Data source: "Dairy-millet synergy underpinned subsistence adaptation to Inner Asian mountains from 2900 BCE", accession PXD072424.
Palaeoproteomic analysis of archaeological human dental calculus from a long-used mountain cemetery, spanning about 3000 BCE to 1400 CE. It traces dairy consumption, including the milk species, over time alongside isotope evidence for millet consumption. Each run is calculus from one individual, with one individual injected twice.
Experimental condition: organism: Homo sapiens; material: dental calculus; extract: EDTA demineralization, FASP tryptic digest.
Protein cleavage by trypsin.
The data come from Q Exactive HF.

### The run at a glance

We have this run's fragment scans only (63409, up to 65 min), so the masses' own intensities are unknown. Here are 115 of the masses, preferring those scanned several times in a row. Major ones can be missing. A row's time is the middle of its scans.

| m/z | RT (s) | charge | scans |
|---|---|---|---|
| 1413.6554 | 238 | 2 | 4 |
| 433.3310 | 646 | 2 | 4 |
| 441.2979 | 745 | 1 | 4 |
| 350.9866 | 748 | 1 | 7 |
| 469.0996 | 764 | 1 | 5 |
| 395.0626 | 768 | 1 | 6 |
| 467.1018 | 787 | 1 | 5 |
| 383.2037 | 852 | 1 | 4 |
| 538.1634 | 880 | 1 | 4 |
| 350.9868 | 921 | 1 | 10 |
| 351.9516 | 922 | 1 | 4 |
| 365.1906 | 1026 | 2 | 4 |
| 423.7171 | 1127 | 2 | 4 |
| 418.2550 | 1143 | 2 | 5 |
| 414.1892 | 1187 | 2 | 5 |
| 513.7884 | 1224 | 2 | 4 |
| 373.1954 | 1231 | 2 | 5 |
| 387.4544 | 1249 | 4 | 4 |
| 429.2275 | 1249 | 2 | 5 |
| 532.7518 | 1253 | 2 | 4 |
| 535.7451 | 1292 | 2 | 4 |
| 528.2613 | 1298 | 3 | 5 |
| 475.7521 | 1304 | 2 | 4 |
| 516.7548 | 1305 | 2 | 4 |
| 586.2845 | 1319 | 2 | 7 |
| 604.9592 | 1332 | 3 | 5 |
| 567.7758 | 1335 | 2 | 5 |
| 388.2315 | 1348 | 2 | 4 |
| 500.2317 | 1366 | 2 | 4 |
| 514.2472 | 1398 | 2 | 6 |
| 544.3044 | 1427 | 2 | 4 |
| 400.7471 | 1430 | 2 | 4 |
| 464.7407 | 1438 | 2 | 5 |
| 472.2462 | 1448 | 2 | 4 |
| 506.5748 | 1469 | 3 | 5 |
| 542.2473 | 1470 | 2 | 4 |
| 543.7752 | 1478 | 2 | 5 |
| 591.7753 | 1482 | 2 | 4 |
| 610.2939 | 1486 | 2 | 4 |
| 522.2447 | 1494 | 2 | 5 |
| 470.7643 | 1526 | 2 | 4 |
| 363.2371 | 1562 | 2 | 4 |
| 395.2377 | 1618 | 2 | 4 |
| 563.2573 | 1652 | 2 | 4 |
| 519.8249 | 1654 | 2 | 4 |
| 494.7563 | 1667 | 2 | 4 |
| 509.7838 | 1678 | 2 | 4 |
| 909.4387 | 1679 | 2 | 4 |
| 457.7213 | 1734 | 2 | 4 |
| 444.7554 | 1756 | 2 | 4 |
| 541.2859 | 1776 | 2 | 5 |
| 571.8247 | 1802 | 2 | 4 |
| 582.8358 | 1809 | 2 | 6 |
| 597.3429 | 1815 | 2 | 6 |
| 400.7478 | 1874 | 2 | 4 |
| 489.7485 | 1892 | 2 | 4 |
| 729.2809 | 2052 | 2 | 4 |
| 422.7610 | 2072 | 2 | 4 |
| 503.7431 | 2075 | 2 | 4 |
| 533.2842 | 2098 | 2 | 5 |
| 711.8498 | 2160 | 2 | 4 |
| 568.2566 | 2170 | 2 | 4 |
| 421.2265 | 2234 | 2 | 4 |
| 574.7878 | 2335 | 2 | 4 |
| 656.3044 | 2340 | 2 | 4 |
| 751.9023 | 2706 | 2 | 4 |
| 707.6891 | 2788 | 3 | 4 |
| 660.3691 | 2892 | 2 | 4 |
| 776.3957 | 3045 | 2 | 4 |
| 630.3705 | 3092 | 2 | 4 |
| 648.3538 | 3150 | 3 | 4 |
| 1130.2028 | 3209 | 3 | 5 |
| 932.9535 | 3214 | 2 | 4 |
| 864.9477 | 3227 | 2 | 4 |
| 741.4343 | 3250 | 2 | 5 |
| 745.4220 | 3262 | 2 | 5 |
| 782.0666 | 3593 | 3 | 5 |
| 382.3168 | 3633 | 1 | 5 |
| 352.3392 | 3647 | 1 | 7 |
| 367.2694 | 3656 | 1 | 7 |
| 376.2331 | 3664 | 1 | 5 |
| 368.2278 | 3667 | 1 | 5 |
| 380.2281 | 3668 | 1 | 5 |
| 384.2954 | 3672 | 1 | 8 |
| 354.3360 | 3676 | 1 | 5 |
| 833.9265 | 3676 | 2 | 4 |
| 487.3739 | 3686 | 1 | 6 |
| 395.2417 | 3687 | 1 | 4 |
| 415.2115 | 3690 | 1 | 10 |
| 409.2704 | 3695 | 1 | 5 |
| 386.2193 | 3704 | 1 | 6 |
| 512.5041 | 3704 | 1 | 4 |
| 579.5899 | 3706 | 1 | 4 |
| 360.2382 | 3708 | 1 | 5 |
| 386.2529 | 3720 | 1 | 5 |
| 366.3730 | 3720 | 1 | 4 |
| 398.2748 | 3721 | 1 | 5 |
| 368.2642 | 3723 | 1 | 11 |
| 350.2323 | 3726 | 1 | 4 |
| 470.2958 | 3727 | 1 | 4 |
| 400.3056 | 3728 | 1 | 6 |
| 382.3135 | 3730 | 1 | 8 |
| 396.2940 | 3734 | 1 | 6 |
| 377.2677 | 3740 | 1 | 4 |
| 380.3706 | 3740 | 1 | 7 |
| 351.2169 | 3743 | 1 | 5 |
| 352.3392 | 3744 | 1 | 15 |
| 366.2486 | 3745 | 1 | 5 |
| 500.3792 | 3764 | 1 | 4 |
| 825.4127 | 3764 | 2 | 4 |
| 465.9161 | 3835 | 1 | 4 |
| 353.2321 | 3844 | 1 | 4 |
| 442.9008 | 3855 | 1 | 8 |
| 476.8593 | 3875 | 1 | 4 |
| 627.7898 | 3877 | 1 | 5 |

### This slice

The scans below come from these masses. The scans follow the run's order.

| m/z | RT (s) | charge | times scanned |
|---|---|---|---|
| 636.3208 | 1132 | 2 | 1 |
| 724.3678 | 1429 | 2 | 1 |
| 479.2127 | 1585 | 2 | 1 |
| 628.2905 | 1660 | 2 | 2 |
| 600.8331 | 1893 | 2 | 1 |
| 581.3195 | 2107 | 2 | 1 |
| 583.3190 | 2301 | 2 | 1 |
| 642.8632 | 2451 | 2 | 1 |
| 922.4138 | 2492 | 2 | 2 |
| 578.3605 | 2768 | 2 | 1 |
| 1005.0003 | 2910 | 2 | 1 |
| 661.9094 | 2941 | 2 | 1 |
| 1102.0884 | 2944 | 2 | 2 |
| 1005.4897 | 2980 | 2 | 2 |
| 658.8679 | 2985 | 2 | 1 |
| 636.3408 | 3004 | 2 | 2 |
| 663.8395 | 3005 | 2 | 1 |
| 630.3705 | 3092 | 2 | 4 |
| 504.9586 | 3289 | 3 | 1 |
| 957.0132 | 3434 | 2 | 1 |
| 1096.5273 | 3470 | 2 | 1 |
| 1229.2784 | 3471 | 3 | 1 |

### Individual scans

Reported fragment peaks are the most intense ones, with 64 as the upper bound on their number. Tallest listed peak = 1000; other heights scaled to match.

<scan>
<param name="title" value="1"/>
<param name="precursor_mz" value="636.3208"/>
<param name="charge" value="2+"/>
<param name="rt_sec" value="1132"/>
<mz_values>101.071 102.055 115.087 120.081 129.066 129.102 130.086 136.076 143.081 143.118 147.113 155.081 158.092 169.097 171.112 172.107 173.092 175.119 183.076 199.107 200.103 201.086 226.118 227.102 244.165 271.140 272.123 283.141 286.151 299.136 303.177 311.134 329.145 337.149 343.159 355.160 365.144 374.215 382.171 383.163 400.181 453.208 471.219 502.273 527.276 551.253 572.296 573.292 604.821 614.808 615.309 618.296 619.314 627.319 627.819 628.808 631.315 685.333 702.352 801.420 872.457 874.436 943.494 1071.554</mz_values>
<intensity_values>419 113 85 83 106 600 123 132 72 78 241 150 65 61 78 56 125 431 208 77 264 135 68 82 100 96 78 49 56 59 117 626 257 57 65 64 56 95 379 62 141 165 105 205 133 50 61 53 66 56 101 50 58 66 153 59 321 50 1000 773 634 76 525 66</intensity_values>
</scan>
Matches:
  Q[Deamidated]AQAAVAEQAQR: almost certain
Ion assignments:
175.119: y1
303.177: y2
374.215: y3
502.273: y4
631.315: y5
702.352: y6
801.420: y7
872.457: y8
943.494: y9
1071.554: y10
201.086: b2
329.145: b3
400.181: b4
471.219: b5
158.092: y1-NH3
286.151: y2-NH3
527.276: y10-H2O(2+)
183.076: b2-H2O
311.134: b3-H2O
382.171: b4-H2O
453.208: b5-H2O
102.055: a1
173.092: a2
627.319: precursor-H2O(2+)
115.087: int. AA-CO
143.081: int. AA
143.118: int. AV-CO
171.112: int. AV
172.107: int. AQ-CO
200.103: int. AQ
271.140: int. AQA
101.071: imm(Q)

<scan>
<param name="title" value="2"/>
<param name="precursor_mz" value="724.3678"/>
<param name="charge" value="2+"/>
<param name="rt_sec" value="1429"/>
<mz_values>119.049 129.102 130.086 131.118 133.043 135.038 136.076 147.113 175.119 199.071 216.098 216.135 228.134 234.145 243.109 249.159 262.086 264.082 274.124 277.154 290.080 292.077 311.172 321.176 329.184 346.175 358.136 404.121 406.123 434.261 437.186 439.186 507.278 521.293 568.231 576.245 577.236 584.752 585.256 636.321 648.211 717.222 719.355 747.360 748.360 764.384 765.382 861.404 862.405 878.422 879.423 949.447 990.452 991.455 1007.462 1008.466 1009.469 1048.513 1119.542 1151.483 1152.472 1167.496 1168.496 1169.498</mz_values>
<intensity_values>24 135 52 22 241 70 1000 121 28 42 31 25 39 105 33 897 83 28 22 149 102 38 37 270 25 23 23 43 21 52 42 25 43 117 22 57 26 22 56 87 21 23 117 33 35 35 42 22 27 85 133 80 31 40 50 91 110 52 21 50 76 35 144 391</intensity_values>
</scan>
Matches:
  INTAVTEPDGTTTK: highly likely
Ion assignments:
147.113: y1
507.278: y5
719.355: y7
949.447: y9
1048.513: y10
1119.542: y11
228.134: b2
329.184: b3
129.102: y1-H2O
130.086: y1-NH3
311.172: b3-H2O

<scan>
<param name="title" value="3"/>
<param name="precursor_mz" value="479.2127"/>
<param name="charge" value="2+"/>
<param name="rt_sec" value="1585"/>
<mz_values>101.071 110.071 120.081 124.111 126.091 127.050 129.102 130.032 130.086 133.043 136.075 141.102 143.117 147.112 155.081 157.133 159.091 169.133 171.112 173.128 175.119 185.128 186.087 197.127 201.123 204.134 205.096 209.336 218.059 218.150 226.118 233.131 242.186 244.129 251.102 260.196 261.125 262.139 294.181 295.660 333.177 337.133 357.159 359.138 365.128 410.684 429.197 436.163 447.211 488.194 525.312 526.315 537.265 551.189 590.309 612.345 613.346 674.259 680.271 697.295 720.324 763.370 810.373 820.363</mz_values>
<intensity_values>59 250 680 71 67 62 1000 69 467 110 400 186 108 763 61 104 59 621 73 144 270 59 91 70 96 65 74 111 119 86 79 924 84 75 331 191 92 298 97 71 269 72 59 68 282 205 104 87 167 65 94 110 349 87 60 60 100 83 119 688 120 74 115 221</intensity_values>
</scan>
Matches:
  M[Oxidation]IC[Carbamidomethyl]GFADK: almost certain
Ion assignments:
147.112: y1
262.139: y2
333.177: y3
537.265: y5
697.295: y6
810.373: y7
261.125: b2
129.102: y1-H2O
130.086: y1-NH3
244.129: y2-H2O
680.271: y6-NH3
197.127: b2-CH4SO
357.159: b3-CH4SO
233.131: a2
447.211: precursor-CH4SO(2+)
365.128: int. C[Carbamidomethyl]GF
436.163: int. C[Carbamidomethyl]GFA
120.081: imm(F)
133.043: imm(C(cam))

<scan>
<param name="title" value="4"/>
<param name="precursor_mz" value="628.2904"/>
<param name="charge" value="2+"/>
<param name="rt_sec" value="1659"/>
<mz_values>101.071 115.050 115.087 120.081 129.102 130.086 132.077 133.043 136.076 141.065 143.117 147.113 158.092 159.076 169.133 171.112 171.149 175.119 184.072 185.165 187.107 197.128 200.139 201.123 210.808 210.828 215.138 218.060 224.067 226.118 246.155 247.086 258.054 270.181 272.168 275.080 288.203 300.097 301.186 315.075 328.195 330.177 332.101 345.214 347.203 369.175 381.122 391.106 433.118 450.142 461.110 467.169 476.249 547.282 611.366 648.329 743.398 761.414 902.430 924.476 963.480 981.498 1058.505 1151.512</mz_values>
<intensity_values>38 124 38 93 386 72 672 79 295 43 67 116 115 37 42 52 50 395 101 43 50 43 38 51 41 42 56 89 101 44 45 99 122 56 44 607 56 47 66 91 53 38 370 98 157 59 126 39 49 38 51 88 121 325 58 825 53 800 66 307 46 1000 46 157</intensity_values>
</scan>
Matches:
  NC[Carbamidomethyl]GYLTAETAR: almost certain
Ion assignments:
175.119: y1
246.155: y2
347.203: y3
476.249: y4
547.282: y5
648.329: y6
761.414: y7
924.476: y8
981.498: y9
275.080: b2
332.101: b3
158.092: y1-NH3
330.177: y3-NH3
743.398: y7-H2O
963.480: y9-H2O
258.054: b2-NH3
315.075: b3-NH3
247.086: a2
197.128: int. LT-H2O
215.138: int. LT
218.060: int. C[Carbamidomethyl]G
381.122: int. C[Carbamidomethyl]GY
133.043: imm(C(cam))
136.076: imm(Y)

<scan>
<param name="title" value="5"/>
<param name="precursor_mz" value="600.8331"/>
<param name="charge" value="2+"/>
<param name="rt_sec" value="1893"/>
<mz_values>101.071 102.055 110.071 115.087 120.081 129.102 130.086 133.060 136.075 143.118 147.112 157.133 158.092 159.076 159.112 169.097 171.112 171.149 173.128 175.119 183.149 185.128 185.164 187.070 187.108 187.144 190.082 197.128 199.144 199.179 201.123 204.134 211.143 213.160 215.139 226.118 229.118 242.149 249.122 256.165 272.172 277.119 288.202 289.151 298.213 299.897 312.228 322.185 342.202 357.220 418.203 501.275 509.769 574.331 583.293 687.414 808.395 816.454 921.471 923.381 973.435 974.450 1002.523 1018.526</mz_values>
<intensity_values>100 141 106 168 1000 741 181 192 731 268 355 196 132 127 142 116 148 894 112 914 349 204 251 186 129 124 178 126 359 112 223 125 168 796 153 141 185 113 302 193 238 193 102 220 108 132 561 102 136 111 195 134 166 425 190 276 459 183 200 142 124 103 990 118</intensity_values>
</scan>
Matches:
  VVGEEIGTLQR: almost certain
Ion assignments:
175.119: y1
574.331: y5
687.414: y6
816.454: y7
1002.523: y9
199.144: b2
256.165: b3
158.092: y1-NH3
171.149: a2
101.071: imm(Q)
102.055: imm(E)

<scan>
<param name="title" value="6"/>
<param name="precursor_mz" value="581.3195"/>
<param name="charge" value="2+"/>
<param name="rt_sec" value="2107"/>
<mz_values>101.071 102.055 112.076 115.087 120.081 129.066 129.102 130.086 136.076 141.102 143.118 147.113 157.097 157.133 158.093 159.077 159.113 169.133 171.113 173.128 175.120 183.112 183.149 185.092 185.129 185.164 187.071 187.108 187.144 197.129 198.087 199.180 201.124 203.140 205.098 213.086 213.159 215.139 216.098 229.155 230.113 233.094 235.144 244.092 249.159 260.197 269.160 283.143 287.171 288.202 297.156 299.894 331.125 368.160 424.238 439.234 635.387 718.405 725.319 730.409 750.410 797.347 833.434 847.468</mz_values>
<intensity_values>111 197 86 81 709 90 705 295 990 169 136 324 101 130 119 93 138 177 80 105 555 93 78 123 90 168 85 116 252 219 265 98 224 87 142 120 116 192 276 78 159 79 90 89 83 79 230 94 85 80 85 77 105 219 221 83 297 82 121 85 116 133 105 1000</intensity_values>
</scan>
Matches:
  AGSVPDYVVVR: almost certain
Ion assignments:
175.120: y1
635.387: y5
750.410: y6
847.468: y7
424.238: y7(2+)
129.066: b2
216.098: b3
158.093: y1-NH3
198.087: b3-H2O
297.156: b4-H2O
101.071: a2
136.076: imm(Y)

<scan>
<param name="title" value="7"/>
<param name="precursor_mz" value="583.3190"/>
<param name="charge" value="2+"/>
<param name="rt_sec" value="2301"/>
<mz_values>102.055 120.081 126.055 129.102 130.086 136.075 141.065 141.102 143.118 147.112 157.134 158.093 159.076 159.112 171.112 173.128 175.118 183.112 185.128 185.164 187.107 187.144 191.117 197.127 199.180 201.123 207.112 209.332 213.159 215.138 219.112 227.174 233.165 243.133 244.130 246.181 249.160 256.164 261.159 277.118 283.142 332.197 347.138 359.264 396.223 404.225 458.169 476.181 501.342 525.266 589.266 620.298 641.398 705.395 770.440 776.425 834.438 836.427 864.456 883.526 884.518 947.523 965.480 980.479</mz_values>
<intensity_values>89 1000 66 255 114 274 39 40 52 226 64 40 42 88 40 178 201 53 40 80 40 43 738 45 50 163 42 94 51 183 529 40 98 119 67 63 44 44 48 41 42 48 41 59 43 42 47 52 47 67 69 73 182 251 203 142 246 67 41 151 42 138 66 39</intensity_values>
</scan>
Matches:
  AFLEGM[Oxidation]AALVK: almost certain
Ion assignments:
147.112: y1
246.181: y2
359.264: y3
501.342: y5
705.395: y7
834.438: y8
947.523: y9
219.112: b2
332.197: b3
129.102: y1-H2O
130.086: y1-NH3
641.398: y7-CH4SO
770.440: y8-CH4SO
883.526: y9-CH4SO
191.117: a2
157.134: int. AL-CO
185.128: int. AL
185.164: int. LV-CO
213.159: int. LV
215.138: int. LE-CO
233.165: int. FL-CO
243.133: int. LE
256.164: int. AAL
261.159: int. FL
347.138: int. GM[Oxidation]AA
102.055: imm(E)
120.081: imm(F)

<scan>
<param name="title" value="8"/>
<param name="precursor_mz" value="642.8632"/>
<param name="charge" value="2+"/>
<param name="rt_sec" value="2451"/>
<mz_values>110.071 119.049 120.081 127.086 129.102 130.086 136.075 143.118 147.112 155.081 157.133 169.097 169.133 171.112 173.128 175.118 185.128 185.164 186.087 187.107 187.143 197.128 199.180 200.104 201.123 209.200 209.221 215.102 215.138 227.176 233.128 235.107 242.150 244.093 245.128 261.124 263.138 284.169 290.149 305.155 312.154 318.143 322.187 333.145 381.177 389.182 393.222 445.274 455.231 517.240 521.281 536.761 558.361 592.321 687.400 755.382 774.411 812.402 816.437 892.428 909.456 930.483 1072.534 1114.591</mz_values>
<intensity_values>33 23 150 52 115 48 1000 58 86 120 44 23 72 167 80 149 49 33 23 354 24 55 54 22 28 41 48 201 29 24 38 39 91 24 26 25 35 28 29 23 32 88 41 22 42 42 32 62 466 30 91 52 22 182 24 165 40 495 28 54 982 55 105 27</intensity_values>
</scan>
Matches:
  LGALNEQ[Deamidated]VAQLK: more likely than not
  LGALNEQVAQ[Deamidated]LK: less likely
The site of the modification is ambiguous.
Ion assignments under the best match:
147.112: y1
558.361: y5
687.400: y6
816.437: y7
930.483: y8
1114.591: y10
171.112: b2
242.150: b3
129.102: y1-H2O
130.086: y1-NH3
143.118: a2

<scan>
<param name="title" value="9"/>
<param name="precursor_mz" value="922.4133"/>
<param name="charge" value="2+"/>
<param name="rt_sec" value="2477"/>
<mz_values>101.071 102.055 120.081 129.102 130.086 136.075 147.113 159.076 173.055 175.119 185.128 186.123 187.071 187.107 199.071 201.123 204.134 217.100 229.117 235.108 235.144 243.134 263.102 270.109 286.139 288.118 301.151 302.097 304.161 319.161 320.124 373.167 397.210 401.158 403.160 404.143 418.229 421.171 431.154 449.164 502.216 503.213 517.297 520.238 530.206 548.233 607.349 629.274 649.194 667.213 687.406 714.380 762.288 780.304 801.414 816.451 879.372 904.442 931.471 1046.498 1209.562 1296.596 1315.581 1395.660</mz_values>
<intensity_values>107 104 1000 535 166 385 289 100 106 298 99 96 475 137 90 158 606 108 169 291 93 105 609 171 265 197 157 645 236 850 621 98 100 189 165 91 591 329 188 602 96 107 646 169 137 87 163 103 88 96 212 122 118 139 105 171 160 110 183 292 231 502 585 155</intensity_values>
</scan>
Matches:
  FDGEVSYDDEGIVVDGK: almost certain
Ion assignments:
147.113: y1
204.134: y2
319.161: y3
418.229: y4
517.297: y5
687.406: y7
816.451: y8
931.471: y9
1046.498: y10
1209.562: y11
1296.596: y12
1395.660: y13
263.102: b2
320.124: b3
449.164: b4
548.233: b5
129.102: y1-H2O
130.086: y1-NH3
186.123: y2-H2O
187.107: y2-NH3
301.151: y3-H2O
431.154: b4-H2O
235.108: a2
421.171: a4
520.238: a5
159.076: int. GE-CO
173.055: int. DG
187.071: int. GE
201.123: int. EV-CO
229.117: int. EV
286.139: int. GEV
302.097: int. DGE
102.055: imm(E)
120.081: imm(F)
136.075: imm(Y)

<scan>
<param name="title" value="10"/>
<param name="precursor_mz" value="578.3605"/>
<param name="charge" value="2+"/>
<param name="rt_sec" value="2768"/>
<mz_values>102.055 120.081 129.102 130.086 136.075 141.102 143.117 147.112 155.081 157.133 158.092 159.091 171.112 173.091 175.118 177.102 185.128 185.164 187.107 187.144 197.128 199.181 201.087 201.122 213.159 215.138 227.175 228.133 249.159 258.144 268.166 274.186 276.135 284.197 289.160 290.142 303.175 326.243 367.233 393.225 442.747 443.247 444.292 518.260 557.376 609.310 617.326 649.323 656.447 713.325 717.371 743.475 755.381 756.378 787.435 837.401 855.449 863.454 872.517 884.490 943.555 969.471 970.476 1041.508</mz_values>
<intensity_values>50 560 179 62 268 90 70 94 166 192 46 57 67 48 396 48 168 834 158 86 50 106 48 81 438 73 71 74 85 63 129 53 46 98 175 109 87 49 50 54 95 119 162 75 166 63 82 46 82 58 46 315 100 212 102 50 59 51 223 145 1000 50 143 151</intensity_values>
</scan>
Matches:
  VIAESVLGIVR: almost certain
Ion assignments:
175.118: y1
274.186: y2
444.292: y4
557.376: y5
656.447: y6
743.475: y7
872.517: y8
943.555: y9
213.159: b2
284.197: b3
158.092: y1-NH3
185.164: a2
143.117: int. LG-CO
157.133: int. IA-CO
171.112: int. LG
173.091: int. AE-CO
185.128: int. IA
187.107: int. SV
201.087: int. AE
102.055: imm(E)

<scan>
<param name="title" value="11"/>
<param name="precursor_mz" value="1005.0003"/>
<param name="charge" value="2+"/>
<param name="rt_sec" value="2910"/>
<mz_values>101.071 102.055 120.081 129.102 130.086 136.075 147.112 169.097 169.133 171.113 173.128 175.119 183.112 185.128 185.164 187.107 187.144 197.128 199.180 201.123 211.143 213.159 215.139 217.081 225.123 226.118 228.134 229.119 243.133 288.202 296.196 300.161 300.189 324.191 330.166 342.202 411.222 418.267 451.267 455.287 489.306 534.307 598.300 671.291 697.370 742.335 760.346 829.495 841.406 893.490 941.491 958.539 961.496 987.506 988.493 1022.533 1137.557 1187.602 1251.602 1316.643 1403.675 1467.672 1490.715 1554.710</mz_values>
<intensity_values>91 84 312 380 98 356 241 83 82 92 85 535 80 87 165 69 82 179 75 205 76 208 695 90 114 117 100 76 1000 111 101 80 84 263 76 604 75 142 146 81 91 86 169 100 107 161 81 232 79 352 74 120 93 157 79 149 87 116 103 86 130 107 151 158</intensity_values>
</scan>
Matches:
  EIVLSSENDEPVVM[Oxidation]YLR: almost certain
Ion assignments:
175.119: y1
288.202: y2
451.267: y3
598.300: y4
697.370: y5
893.490: y7
1022.533: y8
1137.557: y9
1251.602: y10
1467.672: y12
1554.710: y13
243.133: b2
342.202: b3
455.287: b4
534.307: y4-CH4SO
829.495: y7-CH4SO
958.539: y8-CH4SO
1187.602: y10-CH4SO
1316.643: y11-CH4SO
1403.675: y12-CH4SO
1490.715: y13-CH4SO
225.123: b2-H2O
324.191: b3-H2O
102.055: a1
215.139: a2
169.133: int. PV-CO
173.128: int. LS-CO
183.112: int. LS-H2O
185.164: int. IV-CO
197.128: int. PV
201.123: int. LS
213.159: int. IV
217.081: int. SE
296.196: int. PVV
300.189: int. VLS
136.075: imm(Y)

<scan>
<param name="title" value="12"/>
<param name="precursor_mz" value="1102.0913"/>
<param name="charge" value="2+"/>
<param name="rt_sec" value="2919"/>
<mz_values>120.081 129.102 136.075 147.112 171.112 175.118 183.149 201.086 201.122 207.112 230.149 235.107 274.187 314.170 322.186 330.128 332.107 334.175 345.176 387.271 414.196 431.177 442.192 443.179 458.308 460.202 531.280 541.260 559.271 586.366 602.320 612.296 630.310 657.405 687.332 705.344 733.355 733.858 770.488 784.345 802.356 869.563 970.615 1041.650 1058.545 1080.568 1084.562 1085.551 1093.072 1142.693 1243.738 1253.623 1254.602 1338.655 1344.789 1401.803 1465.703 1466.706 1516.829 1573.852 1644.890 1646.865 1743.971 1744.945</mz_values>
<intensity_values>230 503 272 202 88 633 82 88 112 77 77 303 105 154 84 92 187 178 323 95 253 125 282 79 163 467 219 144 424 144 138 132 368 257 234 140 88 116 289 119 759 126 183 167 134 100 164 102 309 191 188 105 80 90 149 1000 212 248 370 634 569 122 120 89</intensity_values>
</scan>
Matches:
  KTDDVAGDGTTTATVLAQALVR: highly likely
Ion assignments:
175.118: y1
274.187: y2
387.271: y3
458.308: y4
586.366: y5
657.405: y6
770.488: y7
869.563: y8
1041.650: y10
1142.693: y11
1243.738: y12
1344.789: y13
1401.803: y14
1516.829: y15
1573.852: y16
1644.890: y17
1743.971: y18
230.149: b2
345.176: b3
460.202: b4
559.271: b5
630.310: b6
687.332: b7
802.356: b8
442.192: b4-H2O
443.179: b4-NH3
541.260: b5-H2O
612.296: b6-H2O
784.345: b8-H2O
531.280: a5
1093.072: precursor-H2O(2+)
171.112: int. VA
201.122: int. TV
330.128: int. DDV
332.107: int. TDD
431.177: int. TDDV

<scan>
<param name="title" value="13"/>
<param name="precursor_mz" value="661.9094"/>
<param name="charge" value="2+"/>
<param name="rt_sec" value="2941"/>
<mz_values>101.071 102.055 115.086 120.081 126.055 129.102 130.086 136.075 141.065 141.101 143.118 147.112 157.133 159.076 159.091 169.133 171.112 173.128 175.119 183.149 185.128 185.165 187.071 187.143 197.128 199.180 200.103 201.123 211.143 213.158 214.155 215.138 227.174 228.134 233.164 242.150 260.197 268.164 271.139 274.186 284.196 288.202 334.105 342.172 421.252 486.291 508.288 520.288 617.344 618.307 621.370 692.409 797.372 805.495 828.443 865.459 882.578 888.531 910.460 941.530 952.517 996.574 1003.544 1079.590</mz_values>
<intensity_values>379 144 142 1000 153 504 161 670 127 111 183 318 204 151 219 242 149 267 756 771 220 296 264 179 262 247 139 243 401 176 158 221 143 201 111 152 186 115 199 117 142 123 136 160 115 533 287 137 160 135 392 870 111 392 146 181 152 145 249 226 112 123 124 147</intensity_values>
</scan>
Matches:
  AAQAVALVIPELK: more likely than not
Ion assignments:
147.112: y1
260.197: y2
486.291: y4
271.139: b3
342.172: b4
129.102: y1-H2O
130.086: y1-NH3
115.086: a2
101.071: imm(Q)
102.055: imm(E)

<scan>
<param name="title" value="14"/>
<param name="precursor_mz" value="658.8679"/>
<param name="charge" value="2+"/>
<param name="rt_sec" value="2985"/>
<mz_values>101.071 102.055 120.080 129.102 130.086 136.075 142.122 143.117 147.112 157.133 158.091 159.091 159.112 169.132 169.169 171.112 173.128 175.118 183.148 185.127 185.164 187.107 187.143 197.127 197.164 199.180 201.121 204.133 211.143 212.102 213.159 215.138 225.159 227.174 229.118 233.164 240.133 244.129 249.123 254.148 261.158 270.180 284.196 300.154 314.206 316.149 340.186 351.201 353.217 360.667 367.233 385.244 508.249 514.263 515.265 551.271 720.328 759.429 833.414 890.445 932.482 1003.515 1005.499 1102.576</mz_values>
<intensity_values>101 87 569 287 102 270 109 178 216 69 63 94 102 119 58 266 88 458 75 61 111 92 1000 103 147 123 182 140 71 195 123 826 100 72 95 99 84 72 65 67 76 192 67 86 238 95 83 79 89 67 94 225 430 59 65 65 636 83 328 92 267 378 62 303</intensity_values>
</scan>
Matches:
  TIVAVLPDFGER: almost certain
Ion assignments:
175.118: y1
508.249: y4
720.328: y6
360.667: y6(2+)
833.414: y7
932.482: y8
1003.515: y9
1102.576: y10
215.138: b2
314.206: b3
385.244: b4
158.091: y1-NH3
197.127: b2-H2O
367.233: b4-H2O
187.143: a2
143.117: int. VA-CO
171.112: int. VA
183.148: int. LP-CO
185.164: int. IV-CO
211.143: int. LP
213.159: int. IV
270.180: int. VAV
284.196: int. IVA
102.055: imm(E)
120.080: imm(F)

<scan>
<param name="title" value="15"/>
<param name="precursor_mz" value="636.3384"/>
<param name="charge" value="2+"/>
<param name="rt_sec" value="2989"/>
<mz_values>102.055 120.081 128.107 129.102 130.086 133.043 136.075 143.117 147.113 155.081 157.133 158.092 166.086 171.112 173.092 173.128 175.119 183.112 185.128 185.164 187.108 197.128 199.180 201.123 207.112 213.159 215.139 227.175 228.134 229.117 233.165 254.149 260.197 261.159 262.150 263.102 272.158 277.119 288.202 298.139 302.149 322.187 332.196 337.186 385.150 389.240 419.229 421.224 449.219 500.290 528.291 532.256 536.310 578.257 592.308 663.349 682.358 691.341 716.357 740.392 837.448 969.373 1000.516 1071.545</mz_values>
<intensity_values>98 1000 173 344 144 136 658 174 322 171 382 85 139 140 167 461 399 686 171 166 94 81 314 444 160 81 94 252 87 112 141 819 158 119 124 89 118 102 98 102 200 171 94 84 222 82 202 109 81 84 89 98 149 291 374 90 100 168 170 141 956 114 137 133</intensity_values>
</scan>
Matches:
  VTAYPGFFELK: almost certain
Ion assignments:
147.113: y1
260.197: y2
389.240: y3
536.310: y4
740.392: y6
837.448: y7
419.229: y7(2+)
1000.516: y8
1071.545: y9
201.123: b2
272.158: b3
129.102: y1-H2O
130.086: y1-NH3
183.112: b2-H2O
254.149: b3-H2O
173.128: a2
155.081: int. PG
173.092: int. TA
277.119: int. FE
302.149: int. PGF
449.219: int. PGFF
578.257: int. PGFFE
691.341: int. PGFFEL
102.055: imm(E)
120.081: imm(F)
136.075: imm(Y)

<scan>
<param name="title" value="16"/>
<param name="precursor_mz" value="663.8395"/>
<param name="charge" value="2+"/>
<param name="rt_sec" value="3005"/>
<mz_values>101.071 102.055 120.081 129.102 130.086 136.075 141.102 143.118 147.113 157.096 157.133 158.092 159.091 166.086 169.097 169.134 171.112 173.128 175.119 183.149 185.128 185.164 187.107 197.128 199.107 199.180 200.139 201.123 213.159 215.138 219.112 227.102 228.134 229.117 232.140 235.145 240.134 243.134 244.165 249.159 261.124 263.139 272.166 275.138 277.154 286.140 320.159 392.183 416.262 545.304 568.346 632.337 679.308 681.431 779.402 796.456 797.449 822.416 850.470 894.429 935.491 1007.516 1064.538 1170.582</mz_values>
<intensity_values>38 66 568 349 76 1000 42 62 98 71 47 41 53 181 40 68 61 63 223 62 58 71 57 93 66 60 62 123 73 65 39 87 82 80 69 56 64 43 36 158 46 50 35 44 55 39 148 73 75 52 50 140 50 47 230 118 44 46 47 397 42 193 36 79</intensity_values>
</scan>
Matches:
  GVYLDFSEAIGR: almost certain
Ion assignments:
175.119: y1
232.140: y2
416.262: y4
545.304: y5
632.337: y6
779.402: y7
894.429: y8
1007.516: y9
1170.582: y10
157.096: b2
320.159: b3
158.092: y1-NH3
129.102: a2
143.118: int. IG-CO
157.133: int. AI-CO
171.112: int. IG
185.128: int. AI
201.123: int. LD-CO
229.117: int. LD
235.145: int. VY-CO
249.159: int. YL-CO
263.139: int. VY
277.154: int. YL
392.183: int. YLD
102.055: imm(E)
120.081: imm(F)
136.075: imm(Y)

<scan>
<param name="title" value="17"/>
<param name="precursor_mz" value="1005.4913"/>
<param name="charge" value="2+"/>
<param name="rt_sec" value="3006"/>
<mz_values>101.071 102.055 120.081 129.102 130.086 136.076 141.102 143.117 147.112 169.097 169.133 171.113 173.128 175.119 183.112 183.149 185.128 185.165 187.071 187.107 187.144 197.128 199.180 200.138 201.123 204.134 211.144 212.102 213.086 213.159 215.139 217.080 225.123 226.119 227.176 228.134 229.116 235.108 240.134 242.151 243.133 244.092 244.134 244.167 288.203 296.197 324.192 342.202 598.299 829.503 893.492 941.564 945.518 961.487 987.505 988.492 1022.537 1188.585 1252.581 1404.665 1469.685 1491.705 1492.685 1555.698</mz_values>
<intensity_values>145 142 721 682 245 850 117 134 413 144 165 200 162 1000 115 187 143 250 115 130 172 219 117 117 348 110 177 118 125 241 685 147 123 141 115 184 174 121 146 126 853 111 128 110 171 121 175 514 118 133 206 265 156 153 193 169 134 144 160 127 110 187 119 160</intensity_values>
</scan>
Compared with scan 11, this peptide measures about 0.98 Da heavier. Shared peaks include that scan's b2, b3, y1, y2, y4, y7 and y8. Shifted by that mass: scan 11's y10 to 1252.581, y13 to 1555.698.
Matches:
  EIVLSSEN[Deamidated]DEPVVM[Oxidation]YLR: highly likely
Ion assignments:
175.119: y1
288.203: y2
598.299: y4
893.492: y7
1022.537: y8
1252.581: y10
1555.698: y13
243.133: b2
342.202: b3
1188.585: y10-CH4SO
1404.665: y12-CH4SO
225.123: b2-H2O
324.192: b3-H2O
102.055: a1
215.139: a2
296.197: int. PVV
136.076: imm(Y)
244.134: b2 M+1

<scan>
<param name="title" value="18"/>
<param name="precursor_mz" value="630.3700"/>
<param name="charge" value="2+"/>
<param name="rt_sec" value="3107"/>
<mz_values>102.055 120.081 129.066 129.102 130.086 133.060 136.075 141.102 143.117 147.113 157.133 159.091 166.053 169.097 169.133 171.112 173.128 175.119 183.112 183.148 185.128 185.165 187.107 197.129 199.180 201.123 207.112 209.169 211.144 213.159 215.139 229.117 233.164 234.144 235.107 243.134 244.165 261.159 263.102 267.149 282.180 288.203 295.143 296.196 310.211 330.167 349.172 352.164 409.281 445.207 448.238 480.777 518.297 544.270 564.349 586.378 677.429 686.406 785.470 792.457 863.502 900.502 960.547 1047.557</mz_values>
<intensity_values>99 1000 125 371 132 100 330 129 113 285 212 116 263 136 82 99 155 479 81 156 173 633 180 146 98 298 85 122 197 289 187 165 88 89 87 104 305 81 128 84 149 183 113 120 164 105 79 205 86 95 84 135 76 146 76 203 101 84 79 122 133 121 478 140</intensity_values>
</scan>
Matches:
  VLFDVTVEIPK: almost certain
Ion assignments:
147.113: y1
244.165: y2
686.406: y6
785.470: y7
900.502: y8
1047.557: y9
213.159: b2
129.102: y1-H2O
130.086: y1-NH3
185.165: a2
330.167: int. TVE
102.055: imm(E)
120.081: imm(F)

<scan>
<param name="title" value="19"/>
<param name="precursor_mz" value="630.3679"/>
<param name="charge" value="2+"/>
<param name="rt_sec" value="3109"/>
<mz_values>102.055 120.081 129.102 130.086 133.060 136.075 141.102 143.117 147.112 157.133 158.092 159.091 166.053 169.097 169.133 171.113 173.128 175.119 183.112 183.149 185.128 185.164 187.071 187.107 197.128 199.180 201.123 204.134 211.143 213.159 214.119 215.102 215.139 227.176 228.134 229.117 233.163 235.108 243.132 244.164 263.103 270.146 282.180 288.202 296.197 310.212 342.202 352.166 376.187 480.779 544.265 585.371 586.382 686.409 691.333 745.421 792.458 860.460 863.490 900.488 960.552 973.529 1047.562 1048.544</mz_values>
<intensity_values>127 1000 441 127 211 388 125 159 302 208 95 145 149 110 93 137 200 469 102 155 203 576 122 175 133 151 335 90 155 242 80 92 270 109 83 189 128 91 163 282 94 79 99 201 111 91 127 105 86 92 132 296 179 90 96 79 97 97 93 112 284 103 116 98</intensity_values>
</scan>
The same precursor as scan 18 and at about the same time. Shared peaks include that scan's b2, y1, y2, y6, y8 and y9.
Matches:
  VLFDVTVEIPK: almost certain
Ion assignments:
147.112: y1
244.164: y2
585.371: y5
686.409: y6
900.488: y8
1047.562: y9
213.159: b2
129.102: y1-H2O
130.086: y1-NH3
185.164: a2
342.202: int. VEI
376.187: int. LFD
102.055: imm(E)
120.081: imm(F)

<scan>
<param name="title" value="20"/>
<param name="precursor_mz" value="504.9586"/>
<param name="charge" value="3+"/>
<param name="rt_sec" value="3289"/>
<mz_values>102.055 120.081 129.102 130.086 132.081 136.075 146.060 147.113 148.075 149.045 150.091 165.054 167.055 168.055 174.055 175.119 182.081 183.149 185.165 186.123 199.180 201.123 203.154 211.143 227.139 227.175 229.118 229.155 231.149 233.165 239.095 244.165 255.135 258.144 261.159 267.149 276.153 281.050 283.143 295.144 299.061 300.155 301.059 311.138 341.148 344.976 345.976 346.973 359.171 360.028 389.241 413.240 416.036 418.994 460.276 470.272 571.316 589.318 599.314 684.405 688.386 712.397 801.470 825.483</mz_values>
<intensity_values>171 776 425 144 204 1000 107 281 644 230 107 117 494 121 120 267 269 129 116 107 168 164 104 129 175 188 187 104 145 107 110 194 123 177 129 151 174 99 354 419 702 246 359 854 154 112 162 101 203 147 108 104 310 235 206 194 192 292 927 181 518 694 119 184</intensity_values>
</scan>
Matches:
  REALELIVEAIEK: almost certain
Ion assignments:
147.113: y1
276.153: y2
389.241: y3
460.276: y4
589.318: y5
688.386: y6
801.470: y7
470.272: b4
599.314: b5
712.397: b6
825.483: b7
413.240: b7(2+)
129.102: y1-H2O
130.086: y1-NH3
258.144: y2-H2O
571.316: a5
684.405: a6
300.155: int. VEA
102.055: imm(E)

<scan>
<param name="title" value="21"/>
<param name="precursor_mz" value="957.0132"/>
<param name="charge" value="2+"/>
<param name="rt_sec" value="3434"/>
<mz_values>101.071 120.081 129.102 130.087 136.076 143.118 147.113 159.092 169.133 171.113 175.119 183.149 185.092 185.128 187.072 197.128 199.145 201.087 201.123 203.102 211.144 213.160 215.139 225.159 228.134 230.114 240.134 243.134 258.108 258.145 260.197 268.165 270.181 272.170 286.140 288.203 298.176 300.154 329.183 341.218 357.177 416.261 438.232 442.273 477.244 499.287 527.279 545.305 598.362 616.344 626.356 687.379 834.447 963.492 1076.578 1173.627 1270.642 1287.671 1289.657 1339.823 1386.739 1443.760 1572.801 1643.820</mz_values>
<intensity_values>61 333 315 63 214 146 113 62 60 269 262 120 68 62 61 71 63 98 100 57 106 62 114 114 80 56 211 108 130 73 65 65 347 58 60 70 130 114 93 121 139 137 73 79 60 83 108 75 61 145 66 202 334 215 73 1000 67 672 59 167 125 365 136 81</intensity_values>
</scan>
Matches:
  GLVAEGVNPLEFAAEQLR: almost certain
Ion assignments:
175.119: y1
288.203: y2
416.261: y3
545.305: y4
616.344: y5
687.379: y6
834.447: y7
963.492: y8
1076.578: y9
1173.627: y10
1287.671: y11
1386.739: y12
1443.760: y13
1572.801: y14
171.113: b2
270.181: b3
341.218: b4
527.279: b6
626.356: b7
1270.642: y11-NH3
143.118: a2
499.287: a6
183.149: int. PL-CO
187.072: int. EG
201.087: int. AE
211.144: int. PL
213.160: int. LV
215.139: int. LE-CO
230.114: int. EQ-CO
243.134: int. LE
258.108: int. EQ
286.140: int. EGV
300.154: int. VAE
357.177: int. VAEG
101.071: imm(Q)
120.081: imm(F)

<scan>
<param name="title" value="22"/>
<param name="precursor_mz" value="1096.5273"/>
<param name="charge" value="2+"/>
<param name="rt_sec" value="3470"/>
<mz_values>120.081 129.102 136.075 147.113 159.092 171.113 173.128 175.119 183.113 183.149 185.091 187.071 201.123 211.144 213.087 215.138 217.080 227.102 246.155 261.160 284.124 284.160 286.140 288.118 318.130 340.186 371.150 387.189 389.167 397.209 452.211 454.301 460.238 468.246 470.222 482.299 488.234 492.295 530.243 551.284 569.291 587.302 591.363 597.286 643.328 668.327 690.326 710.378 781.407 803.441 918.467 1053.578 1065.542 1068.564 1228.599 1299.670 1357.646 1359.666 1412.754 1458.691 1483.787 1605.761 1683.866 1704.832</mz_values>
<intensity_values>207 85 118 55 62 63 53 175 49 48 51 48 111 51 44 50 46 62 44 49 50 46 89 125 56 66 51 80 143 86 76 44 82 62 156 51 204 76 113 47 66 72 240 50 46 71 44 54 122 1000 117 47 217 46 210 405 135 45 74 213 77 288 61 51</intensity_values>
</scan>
Matches:
  VTTDAVFTEYFDPDVFVAR: almost certain
Ion assignments:
175.119: y1
246.155: y2
492.295: y4
591.363: y5
803.441: y7
918.467: y8
1065.542: y9
1228.599: y10
1357.646: y11
1458.691: y12
1605.761: y13
1704.832: y14
201.123: b2
488.234: b5
587.302: b6
183.113: b2-H2O
284.160: b3-H2O
470.222: b5-H2O
569.291: b6-H2O
173.128: a2
460.238: a5
171.113: int. AV
185.091: int. DP-CO
187.071: int. DA
213.087: int. DP
217.080: int. TD
286.140: int. DAV
288.118: int. TDA
318.130: int. TTD
387.189: int. TDAV
389.167: int. TTDA
120.081: imm(F)
136.075: imm(Y)

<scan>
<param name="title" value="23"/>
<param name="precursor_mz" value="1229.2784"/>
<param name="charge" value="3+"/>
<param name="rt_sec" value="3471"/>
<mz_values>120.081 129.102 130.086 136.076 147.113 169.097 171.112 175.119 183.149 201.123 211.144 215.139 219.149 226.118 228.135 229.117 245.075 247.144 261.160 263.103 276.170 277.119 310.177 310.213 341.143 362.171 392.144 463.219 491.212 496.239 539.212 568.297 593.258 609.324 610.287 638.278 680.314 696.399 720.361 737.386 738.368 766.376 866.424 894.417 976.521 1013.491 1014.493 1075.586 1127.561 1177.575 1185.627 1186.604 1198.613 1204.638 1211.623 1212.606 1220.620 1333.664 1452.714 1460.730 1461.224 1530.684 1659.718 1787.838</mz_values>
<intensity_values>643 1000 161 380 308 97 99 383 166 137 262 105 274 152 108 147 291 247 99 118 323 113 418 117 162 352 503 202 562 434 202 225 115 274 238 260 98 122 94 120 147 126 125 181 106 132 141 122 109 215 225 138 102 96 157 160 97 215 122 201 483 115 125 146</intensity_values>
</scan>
Matches:
  VFDEFKPLVEEPQNLIKQ[Deamidated]N[Deamidated]C[Carbamidomethyl]ELFEQLGEYK: more likely than not
  VFDEFKPLVEEPQNLIKQ[Deamidated]NC[Carbamidomethyl]ELFEQ[Deamidated]LGEYK: less likely
The site of the modification is ambiguous.
Ion assignments under the best match:
147.113: y1
310.177: y2
496.239: y4
609.324: y5
737.386: y6
866.424: y7
1013.491: y8
1530.684: y12
1659.718: y13
1787.838: y14
894.417: y14(2+)
1460.730: y24(2+)
247.144: b2
362.171: b3
491.212: b4
638.278: b5
766.376: b6
976.521: b8
1075.586: b9
1204.638: b10
1333.664: b11
129.102: y1-H2O
130.086: y1-NH3
720.361: y6-NH3
1186.604: b10-H2O
1127.561: b19-NH3(2+)
219.149: a2
463.219: a4
610.287: a5
171.112: int. LG
183.149: int. PL-CO
201.123: int. VE-CO
211.144: int. PL
226.118: int. PQ
228.135: int. NL
229.117: int. VE
245.075: int. DE
261.160: int. LF
263.103: int. FD
276.170: int. FK
277.119: int. EF
310.213: int. PLV
392.144: int. FDE
539.212: int. FDEF
568.297: int. PLVEE
120.081: imm(F)
136.076: imm(Y)
1014.493: y8 M+1
1461.224: y24(2+) M+1

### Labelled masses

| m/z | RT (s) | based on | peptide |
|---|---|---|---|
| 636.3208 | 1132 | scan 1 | Q[Deamidated]AQAAVAEQAQR |
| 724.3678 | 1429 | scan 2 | INTAVTEPDGTTTK |
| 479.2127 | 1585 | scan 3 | M[Oxidation]IC[Carbamidomethyl]GFADK |
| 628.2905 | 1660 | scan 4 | NC[Carbamidomethyl]GYLTAETAR |
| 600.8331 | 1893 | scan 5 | VVGEEIGTLQR |
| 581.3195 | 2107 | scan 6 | AGSVPDYVVVR |
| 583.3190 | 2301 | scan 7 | AFLEGM[Oxidation]AALVK |
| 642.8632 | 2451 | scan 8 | LGALNEQ[Deamidated]VAQLK (site uncertain) |
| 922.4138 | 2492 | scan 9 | FDGEVSYDDEGIVVDGK |
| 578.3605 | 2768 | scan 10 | VIAESVLGIVR |
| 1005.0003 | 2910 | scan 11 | EIVLSSENDEPVVM[Oxidation]YLR |
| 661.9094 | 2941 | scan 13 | AAQAVALVIPELK (uncertain) |
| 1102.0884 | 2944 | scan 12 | KTDDVAGDGTTTATVLAQALVR |
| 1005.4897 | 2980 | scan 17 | EIVLSSEN[Deamidated]DEPVVM[Oxidation]YLR |
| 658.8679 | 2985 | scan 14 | TIVAVLPDFGER |
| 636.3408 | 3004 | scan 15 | VTAYPGFFELK |
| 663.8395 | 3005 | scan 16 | GVYLDFSEAIGR |
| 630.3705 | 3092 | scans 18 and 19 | VLFDVTVEIPK |
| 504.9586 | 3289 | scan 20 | REALELIVEAIEK |
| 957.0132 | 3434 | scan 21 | GLVAEGVNPLEFAAEQLR |
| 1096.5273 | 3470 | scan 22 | VTTDAVFTEYFDPDVFVAR |
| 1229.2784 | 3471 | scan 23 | VFDEFKPLVEEPQNLIKQ[Deamidated]N[Deamidated]C[Carbamidomethyl]ELFEQLGEYK (site uncertain) |